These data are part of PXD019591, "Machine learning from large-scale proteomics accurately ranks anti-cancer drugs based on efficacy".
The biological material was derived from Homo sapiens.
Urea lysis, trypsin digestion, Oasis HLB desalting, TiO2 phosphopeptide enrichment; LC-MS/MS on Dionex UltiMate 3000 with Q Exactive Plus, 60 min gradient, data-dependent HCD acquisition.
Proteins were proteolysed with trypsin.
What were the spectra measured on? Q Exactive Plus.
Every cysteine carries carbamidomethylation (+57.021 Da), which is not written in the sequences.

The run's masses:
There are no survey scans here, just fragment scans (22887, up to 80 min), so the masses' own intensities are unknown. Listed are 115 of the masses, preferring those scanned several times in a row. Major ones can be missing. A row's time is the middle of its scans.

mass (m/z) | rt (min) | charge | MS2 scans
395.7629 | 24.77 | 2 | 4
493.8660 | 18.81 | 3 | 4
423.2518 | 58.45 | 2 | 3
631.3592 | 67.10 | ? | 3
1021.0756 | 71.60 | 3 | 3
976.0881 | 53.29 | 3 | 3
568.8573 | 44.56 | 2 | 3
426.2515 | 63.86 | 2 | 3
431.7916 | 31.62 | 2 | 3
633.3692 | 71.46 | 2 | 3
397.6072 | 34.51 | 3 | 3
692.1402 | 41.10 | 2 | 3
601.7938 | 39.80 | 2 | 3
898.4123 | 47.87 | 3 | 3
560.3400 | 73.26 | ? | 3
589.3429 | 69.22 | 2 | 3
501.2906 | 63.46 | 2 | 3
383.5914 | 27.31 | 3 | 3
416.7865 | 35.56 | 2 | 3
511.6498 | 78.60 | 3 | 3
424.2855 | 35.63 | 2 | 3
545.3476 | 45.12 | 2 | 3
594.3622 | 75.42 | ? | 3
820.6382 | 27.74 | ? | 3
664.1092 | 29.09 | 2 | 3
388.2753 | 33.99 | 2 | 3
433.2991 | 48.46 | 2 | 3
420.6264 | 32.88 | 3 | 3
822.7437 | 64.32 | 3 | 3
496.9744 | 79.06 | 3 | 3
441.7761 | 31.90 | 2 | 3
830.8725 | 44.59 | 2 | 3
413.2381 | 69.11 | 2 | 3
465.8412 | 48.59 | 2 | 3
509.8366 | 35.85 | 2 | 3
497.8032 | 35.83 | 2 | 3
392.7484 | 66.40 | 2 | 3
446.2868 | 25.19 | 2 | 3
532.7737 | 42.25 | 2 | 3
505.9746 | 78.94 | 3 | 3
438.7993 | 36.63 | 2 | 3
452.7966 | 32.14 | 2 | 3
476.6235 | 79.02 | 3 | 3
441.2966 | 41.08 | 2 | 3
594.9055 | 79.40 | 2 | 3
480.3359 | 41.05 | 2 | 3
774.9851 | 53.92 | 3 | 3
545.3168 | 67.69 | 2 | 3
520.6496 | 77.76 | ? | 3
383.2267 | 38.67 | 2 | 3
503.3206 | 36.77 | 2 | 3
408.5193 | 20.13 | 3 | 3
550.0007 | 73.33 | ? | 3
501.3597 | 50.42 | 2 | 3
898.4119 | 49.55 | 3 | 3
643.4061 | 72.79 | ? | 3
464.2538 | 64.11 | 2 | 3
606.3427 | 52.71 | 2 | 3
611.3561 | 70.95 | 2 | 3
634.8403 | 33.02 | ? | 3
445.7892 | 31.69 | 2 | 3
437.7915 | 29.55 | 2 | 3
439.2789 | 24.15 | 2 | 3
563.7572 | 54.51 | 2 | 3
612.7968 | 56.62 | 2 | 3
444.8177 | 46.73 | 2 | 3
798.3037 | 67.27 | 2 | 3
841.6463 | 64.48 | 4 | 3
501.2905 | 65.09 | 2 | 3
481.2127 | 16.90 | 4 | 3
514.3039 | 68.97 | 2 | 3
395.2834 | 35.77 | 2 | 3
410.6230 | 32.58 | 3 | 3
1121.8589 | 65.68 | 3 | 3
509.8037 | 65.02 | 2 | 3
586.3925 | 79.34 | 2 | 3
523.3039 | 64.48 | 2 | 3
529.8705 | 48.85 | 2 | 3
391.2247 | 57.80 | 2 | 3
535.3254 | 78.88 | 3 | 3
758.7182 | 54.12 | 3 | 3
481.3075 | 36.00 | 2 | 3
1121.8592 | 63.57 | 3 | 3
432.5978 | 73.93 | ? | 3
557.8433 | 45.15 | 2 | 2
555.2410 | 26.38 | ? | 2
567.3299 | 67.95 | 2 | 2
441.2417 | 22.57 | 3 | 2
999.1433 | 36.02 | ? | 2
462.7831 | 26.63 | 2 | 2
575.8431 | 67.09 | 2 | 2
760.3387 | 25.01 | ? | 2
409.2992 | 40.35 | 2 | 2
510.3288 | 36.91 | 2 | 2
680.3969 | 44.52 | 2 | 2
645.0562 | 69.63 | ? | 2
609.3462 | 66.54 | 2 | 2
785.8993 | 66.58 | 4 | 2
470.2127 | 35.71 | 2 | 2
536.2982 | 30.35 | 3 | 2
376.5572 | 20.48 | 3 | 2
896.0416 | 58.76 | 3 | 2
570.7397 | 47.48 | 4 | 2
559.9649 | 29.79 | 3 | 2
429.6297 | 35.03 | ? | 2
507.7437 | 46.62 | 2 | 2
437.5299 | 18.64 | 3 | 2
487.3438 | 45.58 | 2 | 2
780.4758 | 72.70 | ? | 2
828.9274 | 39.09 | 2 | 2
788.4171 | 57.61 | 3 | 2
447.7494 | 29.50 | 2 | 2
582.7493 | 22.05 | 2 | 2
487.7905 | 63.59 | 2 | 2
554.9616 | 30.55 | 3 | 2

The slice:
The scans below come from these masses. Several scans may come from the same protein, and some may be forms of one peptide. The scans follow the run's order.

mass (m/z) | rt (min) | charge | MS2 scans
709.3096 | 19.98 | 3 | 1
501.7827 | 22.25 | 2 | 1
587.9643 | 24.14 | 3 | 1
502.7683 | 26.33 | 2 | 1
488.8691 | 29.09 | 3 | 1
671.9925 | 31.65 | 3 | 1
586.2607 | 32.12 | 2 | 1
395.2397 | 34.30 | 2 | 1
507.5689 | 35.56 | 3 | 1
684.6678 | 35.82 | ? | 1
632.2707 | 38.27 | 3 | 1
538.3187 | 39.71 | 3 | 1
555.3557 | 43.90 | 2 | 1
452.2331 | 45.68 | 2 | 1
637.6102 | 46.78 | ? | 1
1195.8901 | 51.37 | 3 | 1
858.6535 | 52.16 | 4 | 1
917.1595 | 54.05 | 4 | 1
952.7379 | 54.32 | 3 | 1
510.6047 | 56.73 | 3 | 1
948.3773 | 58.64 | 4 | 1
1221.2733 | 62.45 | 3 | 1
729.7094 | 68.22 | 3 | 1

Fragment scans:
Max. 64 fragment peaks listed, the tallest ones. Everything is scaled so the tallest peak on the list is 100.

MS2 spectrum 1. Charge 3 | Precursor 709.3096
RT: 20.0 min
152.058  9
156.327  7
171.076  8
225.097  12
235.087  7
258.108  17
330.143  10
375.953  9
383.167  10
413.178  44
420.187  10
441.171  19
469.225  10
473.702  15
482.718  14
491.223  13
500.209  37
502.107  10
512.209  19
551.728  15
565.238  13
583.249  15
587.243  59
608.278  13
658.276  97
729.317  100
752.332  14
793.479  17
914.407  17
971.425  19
Rank 1: unassigned

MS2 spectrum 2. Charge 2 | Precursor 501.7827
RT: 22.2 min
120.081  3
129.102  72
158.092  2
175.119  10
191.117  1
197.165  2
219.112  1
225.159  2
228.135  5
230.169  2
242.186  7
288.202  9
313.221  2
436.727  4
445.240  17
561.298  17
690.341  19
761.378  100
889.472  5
Rank 1: LKAEGSEIR
Certainty: confident, 99%
Protein: Protein disulfide-isomerase (P4HB, P07237)
Matched peaks:
158.09: y1-NH3+
175.12: y1+
225.16: b2-NH3+
242.19: b2+
288.20: y2+
313.22: b3+
436.73: y8-NH3++
445.24: y8++
561.30: y5+
690.34: y6+
761.38: y7+
889.47: y8+

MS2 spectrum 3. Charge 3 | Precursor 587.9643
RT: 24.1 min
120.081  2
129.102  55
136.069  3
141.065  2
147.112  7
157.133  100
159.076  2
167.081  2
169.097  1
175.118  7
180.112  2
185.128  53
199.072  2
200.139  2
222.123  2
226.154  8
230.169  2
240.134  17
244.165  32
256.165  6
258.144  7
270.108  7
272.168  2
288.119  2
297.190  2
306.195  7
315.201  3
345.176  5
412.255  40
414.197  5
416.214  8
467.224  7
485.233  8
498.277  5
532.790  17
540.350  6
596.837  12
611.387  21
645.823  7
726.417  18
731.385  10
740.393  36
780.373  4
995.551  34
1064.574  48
Rank 1: ALASEKS(ph)PTADAKPAPK
Certainty: confident, 99%
Protein: Ladinin-1 (LAD1, O00515)
Matched peaks:
129.10: y1-H2O+
141.07: int AS-H2O
147.11: y1+
157.13: a2+
159.08: int AS
169.10: int PA
185.13: b2+
200.14: int AK
226.15: y2-H2O+
240.13: int EK-H2O
244.17: y2+
256.17: b3+
258.14: int EK
270.11: int ASE-H2O
288.12: int ASE
297.19: y3-H2O+
306.20: y6++
315.20: y3+
345.18: int SEK
412.26: y4+
416.21: int ASEK
498.28: y10++
532.79: y11-H3PO4++
540.35: y5+
596.84: y12-H3PO4++
611.39: y6+
645.82: y12++
726.42: y7+
740.39: y15-H3PO4++
780.37: y15-H2O++
995.55: y10+
1064.57: y11-H3PO4+

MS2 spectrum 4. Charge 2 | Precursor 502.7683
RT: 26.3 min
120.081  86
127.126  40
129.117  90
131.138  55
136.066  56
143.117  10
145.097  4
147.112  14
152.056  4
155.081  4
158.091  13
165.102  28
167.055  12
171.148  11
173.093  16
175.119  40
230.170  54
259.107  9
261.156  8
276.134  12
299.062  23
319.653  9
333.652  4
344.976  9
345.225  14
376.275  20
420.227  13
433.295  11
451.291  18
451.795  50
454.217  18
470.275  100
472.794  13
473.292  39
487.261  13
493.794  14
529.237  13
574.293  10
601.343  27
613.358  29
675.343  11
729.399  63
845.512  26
Rank 1: FQQQQGLR
Certainty: fairly confident, 85%
Alternative assignments: something unlisted - doubtful, 15%
Protein: Phosphoribosylformylglycinamidine synthase (PFAS, O15067)
Matched peaks:
120.08: imm(F)
158.09: y1-NH3+
175.12: y1+
259.11: b2-NH3+
276.13: b2+
345.23: y3+
601.34: y5+
729.40: y6+

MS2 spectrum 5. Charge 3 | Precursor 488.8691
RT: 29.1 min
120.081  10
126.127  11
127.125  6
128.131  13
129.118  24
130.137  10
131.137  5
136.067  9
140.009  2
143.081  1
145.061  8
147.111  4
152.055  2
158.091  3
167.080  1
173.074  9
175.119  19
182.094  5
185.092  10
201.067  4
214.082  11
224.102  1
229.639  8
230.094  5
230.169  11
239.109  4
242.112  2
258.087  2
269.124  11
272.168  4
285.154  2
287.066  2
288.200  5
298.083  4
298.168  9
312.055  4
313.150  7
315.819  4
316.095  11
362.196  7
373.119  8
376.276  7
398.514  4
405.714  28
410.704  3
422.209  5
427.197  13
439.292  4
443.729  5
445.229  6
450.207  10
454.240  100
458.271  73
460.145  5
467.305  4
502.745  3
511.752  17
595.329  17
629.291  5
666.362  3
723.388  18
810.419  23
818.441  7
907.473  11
Rank 1: SGS(ph)MDPSGAHPSVR
Certainty: fairly confident, 85%
Alternative assignments: S(ph)GSMDPSGAHPSVR - doubtful, 15%
These differ only in where the modification sits.
Protein: KH domain-containing, RNA-binding, signal transduction-associated protein 1 (KHDRBS1, Q07666)
Matched peaks (top candidate):
145.06: b2+
158.09: y1-NH3+
167.08: int PS-H2O
175.12: y1+
185.09: int PS
214.08: b3-H3PO4+
224.10: int PSG-H2O
229.64: y4++
242.11: int PSG
298.17: y5++
312.06: b3+
313.15: int PSGA
362.20: y7++
405.71: y8++
445.23: y9-H2O++
450.21: int PSGAH
454.24: y9++
458.27: y4+
460.15: b5-H3PO4+
502.75: y10-H2O++
511.75: y10++
595.33: y5+
666.36: y6+
723.39: y7+
810.42: y8+
907.47: y9+

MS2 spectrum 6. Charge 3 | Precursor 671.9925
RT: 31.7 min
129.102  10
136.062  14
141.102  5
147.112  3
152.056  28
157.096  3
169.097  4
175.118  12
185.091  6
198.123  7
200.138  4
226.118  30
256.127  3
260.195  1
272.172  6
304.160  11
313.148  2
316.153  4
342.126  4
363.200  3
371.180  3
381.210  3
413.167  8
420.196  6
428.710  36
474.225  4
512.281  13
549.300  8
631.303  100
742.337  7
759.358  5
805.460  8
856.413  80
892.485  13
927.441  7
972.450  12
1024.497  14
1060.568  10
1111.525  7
Rank 1: AKTQT(ph)PPVSPAPQPTEER
Certainty: fairly confident, 85%
Alternative assignments: AKT(ph)QTPPVSPAPQPTEER - doubtful, 10%
These differ only in where the modification sits.
Protein: Src substrate cortactin (CTTN, Q14247)
Matched peaks (top candidate):
141.10: int PA-CO
157.10: int SP-CO
169.10: int PA
175.12: y1+
185.09: int SP
198.12: int PQ-CO
200.14: b2+
226.12: int PQ
256.13: int SPA
304.16: y2+
316.15: y5++
371.18: y6-H2O++
381.21: int PPVS
420.20: y7-NH3++
428.71: y7++
512.28: b5-H3PO4+
549.30: int PPVSPA
631.30: y5+
742.34: y6-NH3+
759.36: y6+
805.46: b8-H3PO4+
856.41: y7+
892.49: b9-H3PO4+
927.44: y8+
972.45: b9-H2O+
1024.50: y9+
1060.57: b11-H3PO4+
1111.53: y10+

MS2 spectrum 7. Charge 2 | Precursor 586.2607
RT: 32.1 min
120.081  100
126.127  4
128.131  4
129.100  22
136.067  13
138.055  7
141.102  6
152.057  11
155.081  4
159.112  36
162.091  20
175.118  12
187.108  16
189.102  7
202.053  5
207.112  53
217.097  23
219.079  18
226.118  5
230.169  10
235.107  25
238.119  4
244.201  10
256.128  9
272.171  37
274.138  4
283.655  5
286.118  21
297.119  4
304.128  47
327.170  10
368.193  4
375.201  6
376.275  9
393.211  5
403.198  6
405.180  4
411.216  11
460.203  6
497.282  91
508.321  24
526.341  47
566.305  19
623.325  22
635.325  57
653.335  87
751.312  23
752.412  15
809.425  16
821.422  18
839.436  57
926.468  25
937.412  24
Rank 1: FSSVSS(ph)PQPR
Certainty: confident, 99%
Protein: NHS-like protein 3 (NHSL3, Q9P206)
Matched peaks:
120.08: imm(F)
159.11: int SV-CO
175.12: y1+
187.11: int SV
207.11: a2+
217.10: b2-H2O+
226.12: int PQ
235.11: b2+
256.13: int SSV-H2O
272.17: y2+
274.14: int SSV
283.66: y5-H3PO4++
304.13: b3-H2O+
327.17: y6-H3PO4++
403.20: b4-H2O+
460.20: y8-H2O++
497.28: y4+
566.31: y5-H3PO4+
653.34: y6-H3PO4+
751.31: y6+
839.44: y8-H3PO4+
926.47: y9-H3PO4+
937.41: y8+

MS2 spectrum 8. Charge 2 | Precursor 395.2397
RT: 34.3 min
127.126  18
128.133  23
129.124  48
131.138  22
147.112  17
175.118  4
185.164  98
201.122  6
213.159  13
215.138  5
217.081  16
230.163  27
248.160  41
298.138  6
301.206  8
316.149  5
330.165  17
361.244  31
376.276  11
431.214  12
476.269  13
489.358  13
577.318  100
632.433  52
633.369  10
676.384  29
Rank 1: LVTDLTK
Certainty: confident, 98%
Protein: Albumin (ALB, P02769, Bos taurus), a common contaminant
Matched peaks:
147.11: y1+
185.16: a2+
201.12: int VT
213.16: b2+
215.14: int LT
217.08: int TD
248.16: y2+
298.14: int VTD-H2O
316.15: int VTD
330.17: int TDL
361.24: y3+
431.21: int TDLT
476.27: y4+
577.32: y5+
676.38: y6+

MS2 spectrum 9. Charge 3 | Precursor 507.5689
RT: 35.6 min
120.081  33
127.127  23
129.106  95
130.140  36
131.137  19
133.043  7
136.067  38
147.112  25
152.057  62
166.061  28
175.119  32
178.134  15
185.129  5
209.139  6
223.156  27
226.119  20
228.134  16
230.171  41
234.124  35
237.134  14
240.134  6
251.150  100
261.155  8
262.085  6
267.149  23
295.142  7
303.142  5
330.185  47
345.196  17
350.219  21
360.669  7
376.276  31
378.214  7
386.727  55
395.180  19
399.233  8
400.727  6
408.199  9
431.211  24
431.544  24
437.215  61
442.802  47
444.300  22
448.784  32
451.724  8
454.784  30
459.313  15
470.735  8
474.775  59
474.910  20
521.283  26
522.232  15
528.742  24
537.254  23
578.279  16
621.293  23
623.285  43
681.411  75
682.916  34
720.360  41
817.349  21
Rank 1: LHVGNIS(ph)PTCTNK
Certainty: confident, 99%
Protein: RNA-binding protein 4 (RBM4, Q9BWF3)
Matched peaks:
133.04: imm(C(cam))
147.11: y1+
223.16: a2+
251.15: b2+
261.16: y2+
303.14: y5-H2O++
350.22: b3+
360.67: y6++
395.18: y7-H3PO4++
400.73: b8-H3PO4++
408.20: int HVGN
451.72: y8-H3PO4++
474.91: parent-H3PO4+++
521.28: b5+
522.23: y4+
537.25: y10-H3PO4++
623.29: y5+

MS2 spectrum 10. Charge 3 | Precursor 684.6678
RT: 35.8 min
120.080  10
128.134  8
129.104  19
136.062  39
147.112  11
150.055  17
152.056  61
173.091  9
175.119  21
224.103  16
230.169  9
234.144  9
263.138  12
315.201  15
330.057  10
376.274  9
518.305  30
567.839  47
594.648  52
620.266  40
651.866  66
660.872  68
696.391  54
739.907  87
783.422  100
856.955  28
Rank 1: ATS(ph)FSSAGEVPKPRPPSTR
Certainty: fairly confident, 85%
Alternative assignments: AT(ph)SFSSAGEVPKPRPPSTR - doubtful, 10%
These differ only in where the modification sits.
Protein: Zinc finger protein 185 (ZNF185, O15231)
Matched peaks (top candidate):
120.08: imm(F)
173.09: b2+
175.12: y1+
518.31: y9++
567.84: y10++
651.87: y12-H2O++
660.87: y12++
696.39: y13++
739.91: y14++
783.42: y15++
856.96: y16++

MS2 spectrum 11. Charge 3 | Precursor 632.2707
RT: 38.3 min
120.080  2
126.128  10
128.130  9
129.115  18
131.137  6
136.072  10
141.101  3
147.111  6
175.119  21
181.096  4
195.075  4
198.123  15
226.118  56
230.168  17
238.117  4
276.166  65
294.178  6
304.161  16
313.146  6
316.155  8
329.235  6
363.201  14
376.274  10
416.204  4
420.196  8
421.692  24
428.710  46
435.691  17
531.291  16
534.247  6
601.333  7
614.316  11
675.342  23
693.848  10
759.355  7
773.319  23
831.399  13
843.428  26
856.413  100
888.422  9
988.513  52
Relative to scan 6, this peptide measures about 119.17 Da lighter. The peaks in common include that scan's y1+, y2+, y5++, y6+, y7+ and y7++.
Rank 1: T(ph)QTPPVS(ph)PAPQPTEER
Certainty: tentative, 55%
Alternative assignments: TQT(ph)PPVS(ph)PAPQPTEER - tentative, 40%
These differ only in where the modification sits.
Protein: Src substrate cortactin (CTTN, Q14247)
Matched peaks (top candidate):
129.12: imm(R)
175.12: y1+
294.18: int PPV
304.16: y2+
313.15: b3-H3PO4+
316.16: y5++
420.20: y7-NH3++
428.71: y7++
534.25: y4+
693.85: y13-H3PO4++
759.36: y6+
773.32: b7-H3PO4+
856.41: y7+

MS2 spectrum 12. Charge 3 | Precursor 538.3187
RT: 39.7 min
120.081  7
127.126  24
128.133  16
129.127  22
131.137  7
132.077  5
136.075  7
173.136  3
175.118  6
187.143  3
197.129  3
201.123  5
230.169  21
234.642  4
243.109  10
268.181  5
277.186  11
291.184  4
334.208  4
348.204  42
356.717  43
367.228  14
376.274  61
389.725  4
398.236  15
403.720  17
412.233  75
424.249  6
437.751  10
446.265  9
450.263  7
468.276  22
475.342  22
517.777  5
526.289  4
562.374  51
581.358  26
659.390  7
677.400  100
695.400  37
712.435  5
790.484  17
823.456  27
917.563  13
Rank 1: not identified

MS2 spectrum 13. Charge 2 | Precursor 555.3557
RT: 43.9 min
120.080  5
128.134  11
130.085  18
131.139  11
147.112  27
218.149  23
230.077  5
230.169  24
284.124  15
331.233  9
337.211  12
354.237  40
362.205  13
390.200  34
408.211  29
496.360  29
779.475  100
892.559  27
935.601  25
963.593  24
Rank 1: DIRALIPLAK
Certainty: fairly confident, 85%
Alternative assignments: something unlisted - doubtful, 15%
Protein: Transmembrane protein 132A (TMEM132A, Q24JP5)
Matched peaks:
130.09: y1-NH3+
147.11: y1+
218.15: y2+
331.23: y3+
779.48: b7+
892.56: b8+
935.60: a9+
963.59: b9+

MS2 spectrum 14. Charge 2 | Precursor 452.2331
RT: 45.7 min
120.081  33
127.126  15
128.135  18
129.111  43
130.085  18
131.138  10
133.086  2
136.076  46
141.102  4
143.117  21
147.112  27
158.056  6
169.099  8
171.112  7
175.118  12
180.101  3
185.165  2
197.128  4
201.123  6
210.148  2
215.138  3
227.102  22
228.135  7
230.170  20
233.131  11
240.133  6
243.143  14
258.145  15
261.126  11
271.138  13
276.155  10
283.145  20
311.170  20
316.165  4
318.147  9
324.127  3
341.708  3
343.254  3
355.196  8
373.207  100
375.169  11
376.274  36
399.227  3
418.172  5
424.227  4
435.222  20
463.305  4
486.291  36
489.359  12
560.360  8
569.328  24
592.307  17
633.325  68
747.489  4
Rank 1: (carb)-GGIM(ox)LPEK
Certainty: fairly confident, 85%
Alternative assignments: something unlisted - doubtful, 15%
Protein: 10 kDa heat shock protein, mitochondrial (HSPE1, P61604)
Matched peaks:
130.09: y1-NH3+
147.11: y1+
158.06: b2+
243.14: a3+
258.15: y2-H2O+
271.14: b3+
276.16: y2+
318.15: int GIM(ox)
355.20: y3-H2O+
373.21: y3+
418.17: b4+
486.29: y4+
569.33: y5-CH4SO+
633.33: y5+

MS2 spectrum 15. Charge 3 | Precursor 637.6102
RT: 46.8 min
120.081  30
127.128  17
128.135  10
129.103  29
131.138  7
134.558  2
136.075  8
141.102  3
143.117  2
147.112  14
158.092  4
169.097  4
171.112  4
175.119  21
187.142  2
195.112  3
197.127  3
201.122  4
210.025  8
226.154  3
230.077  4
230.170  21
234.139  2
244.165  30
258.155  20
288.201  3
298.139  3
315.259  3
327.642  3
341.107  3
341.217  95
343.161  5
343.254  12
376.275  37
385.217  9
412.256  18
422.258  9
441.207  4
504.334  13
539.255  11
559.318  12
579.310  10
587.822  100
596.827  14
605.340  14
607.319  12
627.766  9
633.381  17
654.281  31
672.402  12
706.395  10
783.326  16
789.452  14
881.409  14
Rank 1: RTPS(ph)DDEEDNLFAPPK
Certainty: fairly confident, 85%
Alternative assignments: RT(ph)PSDDEEDNLFAPPK - doubtful, 10%
These differ only in where the modification sits.
Protein: WASH complex subunit 2A (WASHC2A, Q641Q2) (or a close relative)
Matched peaks (top candidate):
120.08: imm(F)
129.10: y1-H2O+
141.10: int AP-CO
147.11: y1+
169.10: int AP
171.11: y3++
195.11: int PP
226.15: y2-H2O+
230.08: int DN
244.17: y2+
258.16: b2+
327.64: b6-H3PO4++
341.22: y3+
343.16: int DNL
385.22: y7-NH3++
412.26: y4+
539.26: b5-H3PO4+
559.32: y5+
627.77: b11-H3PO4++
654.28: b6-H3PO4+
672.40: y6+
783.33: b7-H3PO4+

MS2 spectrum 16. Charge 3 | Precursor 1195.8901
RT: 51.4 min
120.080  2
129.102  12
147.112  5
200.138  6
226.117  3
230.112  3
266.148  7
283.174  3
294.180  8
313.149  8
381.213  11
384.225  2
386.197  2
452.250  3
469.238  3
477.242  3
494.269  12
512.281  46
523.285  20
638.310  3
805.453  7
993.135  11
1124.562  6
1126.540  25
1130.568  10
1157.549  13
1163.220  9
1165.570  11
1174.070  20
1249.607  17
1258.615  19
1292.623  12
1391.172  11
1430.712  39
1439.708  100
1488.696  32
Rank 1: AKTQT(ph)PPVSPAPQPTEERLPSS(ph)PVYEDAASFK
Certainty: doubtful, 35%
Alternative assignments: AKT(ph)QTPPVSPAPQPTEERLPSS(ph)PVYEDAASFK - doubtful, 25%; AKTQT(ph)PPVS(ph)PAPQPTEERLPSSPVYEDAASFK - doubtful, 5%; AKTQT(ph)PPVSPAPQPTEERLPS(ph)SPVYEDAASFK - doubtful, 5%; something unlisted - doubtful, 30%
These differ only in where the modification sits.
Protein: Src substrate cortactin (CTTN, Q14247), if the peptide is right
Matched peaks (top candidate):
120.08: imm(F)
129.10: y1-H2O+
147.11: y1+
200.14: b2+
226.12: int PQ
230.11: int TQ
266.15: int PAP
283.17: b3-H2O+
294.18: y2+
381.21: y3+
452.25: y4+
512.28: b5-H3PO4+
523.29: y5+
638.31: y6+
805.45: b8-H3PO4+
1126.54: y10+
1163.22: parent-H3PO4+++
1165.57: y21-H3PO4++
1249.61: y23-H3PO4++
1391.17: y26-H3PO4++
1439.71: y27-H3PO4++
1488.70: y27++

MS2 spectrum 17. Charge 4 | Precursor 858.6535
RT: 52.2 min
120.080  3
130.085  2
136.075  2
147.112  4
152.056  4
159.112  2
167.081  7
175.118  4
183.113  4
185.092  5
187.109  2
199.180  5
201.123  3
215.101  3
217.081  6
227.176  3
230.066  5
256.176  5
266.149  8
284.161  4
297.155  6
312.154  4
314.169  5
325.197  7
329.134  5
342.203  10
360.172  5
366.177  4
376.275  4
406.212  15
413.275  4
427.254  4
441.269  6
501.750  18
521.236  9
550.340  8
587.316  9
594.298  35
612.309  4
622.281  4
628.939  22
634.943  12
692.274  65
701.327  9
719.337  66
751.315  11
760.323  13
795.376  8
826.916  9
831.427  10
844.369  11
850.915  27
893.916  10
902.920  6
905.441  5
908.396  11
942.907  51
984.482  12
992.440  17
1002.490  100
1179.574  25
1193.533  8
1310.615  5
Rank 1: unassigned

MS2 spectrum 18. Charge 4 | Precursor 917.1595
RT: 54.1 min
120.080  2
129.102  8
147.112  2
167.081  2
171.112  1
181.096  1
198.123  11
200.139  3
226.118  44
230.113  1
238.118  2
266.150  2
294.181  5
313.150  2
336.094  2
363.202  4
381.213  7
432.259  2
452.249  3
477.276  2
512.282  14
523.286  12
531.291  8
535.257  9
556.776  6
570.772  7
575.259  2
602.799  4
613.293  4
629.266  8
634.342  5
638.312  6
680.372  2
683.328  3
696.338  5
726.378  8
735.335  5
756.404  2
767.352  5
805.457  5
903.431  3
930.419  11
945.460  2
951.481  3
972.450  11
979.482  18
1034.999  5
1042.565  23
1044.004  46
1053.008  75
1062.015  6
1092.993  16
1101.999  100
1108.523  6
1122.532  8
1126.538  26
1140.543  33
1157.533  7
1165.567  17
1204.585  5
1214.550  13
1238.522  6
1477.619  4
Rank 1: AKTQT(ph)PPVS(ph)PAPQPTEERLPSS(ph)PVYEDAASFK
Certainty: leaning, 65%
Alternative assignments: AKT(ph)QTPPVS(ph)PAPQPTEERLPSS(ph)PVYEDAASFK - doubtful, 15%; AKTQT(ph)PPVS(ph)PAPQPTEERLPS(ph)SPVYEDAASFK - doubtful, 15%
These differ only in where the modification sits.
Protein: Src substrate cortactin (CTTN, Q14247)
Matched peaks (top candidate):
120.08: imm(F)
129.10: y1-H2O+
147.11: y1+
198.12: int PQ-CO
200.14: b2+
226.12: int PQ
230.11: int TQ
266.15: int PAP
294.18: y2+
336.09: int S(ph)PA
363.20: y3-H2O+
381.21: y3+
452.25: y4+
512.28: b5-H3PO4+
523.29: y5+
535.26: b10-H3PO4++
570.77: b11-H3PO4++
613.29: int PTEER
629.27: int PPVS(ph)PA
638.31: y6+
683.33: b13-H3PO4++
726.38: int PTEERL
767.35: y7+
805.46: b8-H3PO4+
903.43: b8+
930.42: y8+
972.45: b9-H3PO4+
1053.01: y19-H3PO4++
1092.99: y19-H2O++
1102.00: y19++
1108.52: y10-H2O+
1126.54: y10+
1140.54: b11-H3PO4+
1165.57: y21-H3PO4++
1214.55: y21++
1238.52: b11+
1477.62: y13+

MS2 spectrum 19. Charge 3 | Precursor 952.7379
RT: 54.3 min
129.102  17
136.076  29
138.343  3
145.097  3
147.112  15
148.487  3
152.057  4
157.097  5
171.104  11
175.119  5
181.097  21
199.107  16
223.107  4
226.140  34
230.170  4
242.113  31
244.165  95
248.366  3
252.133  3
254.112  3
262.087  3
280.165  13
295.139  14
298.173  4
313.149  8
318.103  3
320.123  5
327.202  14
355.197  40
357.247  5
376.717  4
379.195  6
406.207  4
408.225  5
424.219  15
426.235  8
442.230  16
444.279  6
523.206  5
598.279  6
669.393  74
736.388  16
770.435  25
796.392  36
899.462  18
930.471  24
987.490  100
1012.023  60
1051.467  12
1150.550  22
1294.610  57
Rank 1: TAS(ph)ISSS(ph)PSEGTPTVGSYGCTPQSLPK
Certainty: doubtful, 20%
Alternative assignments: TASISSS(ph)PSEGT(ph)PTVGSYGCTPQSLPK - doubtful, 15%; T(ph)ASISSS(ph)PSEGTPTVGSYGCTPQSLPK - doubtful, 10%; TAS(ph)ISSSPSEGT(ph)PTVGSYGCTPQSLPK - doubtful, 10%; something unlisted - tentative, 45%
These differ only in where the modification sits.
Protein: La-related protein 1 (LARP1, Q6PKG0), if the peptide is right
Matched peaks (top candidate):
129.10: y1-H2O+
136.08: imm(Y)
145.10: a2+
147.11: y1+
157.10: int VG
181.10: int TP-H2O
199.11: int TP
242.11: b3-H3PO4+
244.17: y2+
262.09: int CT
280.17: int PTV-H2O
295.14: int PQS-H2O
298.17: int PTV
313.15: int PQS
355.20: b4-H3PO4+
357.25: y3+
376.72: y7-H2O++
426.24: int PQSL
442.23: b5-H3PO4+
444.28: y4+
669.39: y6+
770.44: y7+
796.39: y15++
930.47: y8+
987.49: y9+
1150.55: y10+
1294.61: y12+

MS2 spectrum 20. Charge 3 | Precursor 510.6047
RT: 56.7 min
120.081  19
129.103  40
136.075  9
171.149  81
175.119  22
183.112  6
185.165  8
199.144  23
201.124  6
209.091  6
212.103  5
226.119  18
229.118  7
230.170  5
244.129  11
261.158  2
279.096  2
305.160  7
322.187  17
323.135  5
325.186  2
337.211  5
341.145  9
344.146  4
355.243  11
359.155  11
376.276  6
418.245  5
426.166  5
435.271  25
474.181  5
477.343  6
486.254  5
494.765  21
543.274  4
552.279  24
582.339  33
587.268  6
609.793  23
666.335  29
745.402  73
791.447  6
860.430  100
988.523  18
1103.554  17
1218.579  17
Rank 1: VVLDDKDYFLFR
Certainty: confident, 99%
Protein: 10 kDa heat shock protein, mitochondrial (HSPE1, P61604)
Matched peaks:
120.08: imm(F)
136.08: imm(Y)
171.15: a2+
175.12: y1+
199.14: b2+
201.12: int LD-CO
229.12: int LD
244.13: int DK
261.16: int FL
279.10: int DY
305.16: y2-NH3+
322.19: y2+
344.15: int LDD
359.16: int DDK
418.25: y3-NH3+
426.17: int DYF
435.27: y3+
474.18: int DDKD
486.25: y7-NH3++
494.77: y7++
543.27: y8-H2O++
552.28: y8++
582.34: y4+
609.79: y9++
666.34: y10++
745.40: y5+
860.43: y6+
988.52: y7+
1103.55: y8+
1218.58: y9+

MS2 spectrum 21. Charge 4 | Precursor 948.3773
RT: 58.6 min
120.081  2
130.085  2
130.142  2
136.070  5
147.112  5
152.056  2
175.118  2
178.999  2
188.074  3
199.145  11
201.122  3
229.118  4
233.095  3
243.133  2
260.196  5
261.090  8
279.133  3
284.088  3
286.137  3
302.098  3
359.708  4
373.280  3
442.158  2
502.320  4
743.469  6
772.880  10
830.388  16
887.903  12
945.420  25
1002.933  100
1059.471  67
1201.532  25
Rank 1: MES(ph)EGGADDSAEEGDLLDDDDNEDRGDDQLELIK
Certainty: tentative, 45%
Alternative assignments: MESEGGADDS(ph)AEEGDLLDDDDNEDRGDDQLELIK - tentative, 45%
These differ only in where the modification sits.
Protein: Heterogeneous nuclear ribonucleoproteins C1/C2 (HNRNPC, P07910)
Matched peaks (top candidate):
130.09: y1-NH3+
147.11: y1+
201.12: int DL-CO
229.12: int DL
233.10: a2+
243.13: int LE
260.20: y2+
261.09: b2+
286.14: int GDL
302.10: int ADD
373.28: y3+
502.32: y4+
743.47: y6+
772.88: y13++
830.39: y14++
887.90: y15++
945.42: y16++
1002.93: y17++
1059.47: y18++

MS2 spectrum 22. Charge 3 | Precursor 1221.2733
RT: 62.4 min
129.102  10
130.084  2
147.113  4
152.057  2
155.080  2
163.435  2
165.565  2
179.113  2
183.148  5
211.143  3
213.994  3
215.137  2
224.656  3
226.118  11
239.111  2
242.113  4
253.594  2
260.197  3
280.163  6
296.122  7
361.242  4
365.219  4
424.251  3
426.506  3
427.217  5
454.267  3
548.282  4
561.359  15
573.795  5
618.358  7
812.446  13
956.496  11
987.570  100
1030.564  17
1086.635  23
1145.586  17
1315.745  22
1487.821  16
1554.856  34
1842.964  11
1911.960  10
Rank 1: TAS(ph)PLPLRPDAPVEKS(ph)PEETATQVPSLESLTLK
Certainty: tentative, 60%
Alternative assignments: T(ph)ASPLPLRPDAPVEKS(ph)PEETATQVPSLESLTLK - doubtful, 30%
These differ only in where the modification sits.
Protein: Chromodomain-helicase-DNA-binding protein 8 (CHD8, Q9HCK8)
Matched peaks (top candidate):
129.10: y1-H2O+
130.08: y1-NH3+
147.11: y1+
155.08: b2-H2O+
183.15: int PL-CO
211.14: int PL
215.14: int LT
242.11: b3-H3PO4+
260.20: y2+
361.24: y3+
427.22: int PSLE
454.27: int PVEK
561.36: y5+
956.50: y18-H3PO4++
987.57: y9+
1030.56: b10-H3PO4+
1086.64: y10+
1315.75: y12+
1487.82: y14+
1554.86: b15-H3PO4+
1842.96: y17+

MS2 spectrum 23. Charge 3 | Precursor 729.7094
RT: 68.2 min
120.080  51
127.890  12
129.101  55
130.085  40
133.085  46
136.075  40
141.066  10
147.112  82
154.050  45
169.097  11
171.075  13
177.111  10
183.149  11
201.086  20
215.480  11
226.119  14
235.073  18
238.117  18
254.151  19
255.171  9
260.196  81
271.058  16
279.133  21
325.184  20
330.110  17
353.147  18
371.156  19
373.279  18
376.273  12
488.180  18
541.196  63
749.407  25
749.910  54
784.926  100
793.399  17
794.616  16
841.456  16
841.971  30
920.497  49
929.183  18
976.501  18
Rank 1: (ac)-ASM(ox)GTLAFDEYGRPFLIIK
Certainty: fairly confident, 90%
Protein: T-complex protein 1 subunit epsilon (CCT5, P48643)
Matched peaks:
120.08: imm(F)
129.10: y1-H2O+
130.09: y1-NH3+
136.08: imm(Y)
147.11: y1+
201.09: b2+
235.07: int SM(ox)
260.20: y2+
330.11: b3-H2O+
373.28: y3+
488.18: b5-H2O+
749.41: y12++
784.93: y13++
841.46: y14++
920.50: y16++

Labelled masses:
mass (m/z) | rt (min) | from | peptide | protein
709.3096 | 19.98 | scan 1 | unknown | -
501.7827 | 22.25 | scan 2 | LKAEGSEIR | P4HB
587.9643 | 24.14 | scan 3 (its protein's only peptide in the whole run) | ALASEKS(ph)PTADAKPAPK | LAD1 (rests on one peptide)
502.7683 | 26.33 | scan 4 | FQQQQGLR | PFAS
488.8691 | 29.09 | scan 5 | SGS(ph)MDPSGAHPSVR (site uncertain) | KHDRBS1
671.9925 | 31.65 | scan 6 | AKTQT(ph)PPVSPAPQPTEER (site uncertain) | CTTN
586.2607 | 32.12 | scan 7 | FSSVSS(ph)PQPR | NHSL3
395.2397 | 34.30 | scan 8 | LVTDLTK | ALB of Bos taurus, a contaminant
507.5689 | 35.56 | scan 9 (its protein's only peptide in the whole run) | LHVGNIS(ph)PTCTNK | RBM4 (rests on one peptide)
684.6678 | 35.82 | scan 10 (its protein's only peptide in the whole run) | ATS(ph)FSSAGEVPKPRPPSTR (site uncertain) | ZNF185 (rests on one peptide)
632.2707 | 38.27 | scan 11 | T(ph)QTPPVS(ph)PAPQPTEER (site uncertain) | CTTN
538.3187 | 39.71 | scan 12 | unknown | -
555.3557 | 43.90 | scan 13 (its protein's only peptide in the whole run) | DIRALIPLAK | TMEM132A (rests on one peptide)
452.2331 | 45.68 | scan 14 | (carb)-GGIM(ox)LPEK | HSPE1
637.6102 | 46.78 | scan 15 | RTPS(ph)DDEEDNLFAPPK (site uncertain) | WASHC2A (or a close relative)
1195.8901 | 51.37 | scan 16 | AKTQT(ph)PPVSPAPQPTEERLPSS(ph)PVYEDAASFK (only a guess) | CTTN, if the peptide is right
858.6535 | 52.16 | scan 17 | unknown | -
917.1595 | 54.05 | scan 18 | AKTQT(ph)PPVS(ph)PAPQPTEERLPSS(ph)PVYEDAASFK (site uncertain) | CTTN
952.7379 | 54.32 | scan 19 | TAS(ph)ISSS(ph)PSEGTPTVGSYGCTPQSLPK (only a guess) | LARP1, if the peptide is right
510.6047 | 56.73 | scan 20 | VVLDDKDYFLFR | HSPE1
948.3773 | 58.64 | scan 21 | MES(ph)EGGADDSAEEGDLLDDDDNEDRGDDQLELIK (site uncertain) | HNRNPC
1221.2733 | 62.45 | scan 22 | TAS(ph)PLPLRPDAPVEKS(ph)PEETATQVPSLESLTLK (site uncertain) | CHD8
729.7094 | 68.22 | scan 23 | (ac)-ASM(ox)GTLAFDEYGRPFLIIK | CCT5

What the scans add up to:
- Scans 6, 11 and 18: 3 peptides of Src substrate cortactin (CTTN, Q14247). These scans cover residues 397-428 of its 550 residues. Scan 16 may belong here too.
- Scans 14 and 20: 2 peptides of 10 kDa heat shock protein, mitochondrial (HSPE1, P61604). These scans cover residues 29-36 and 81-92 of its 102 residues.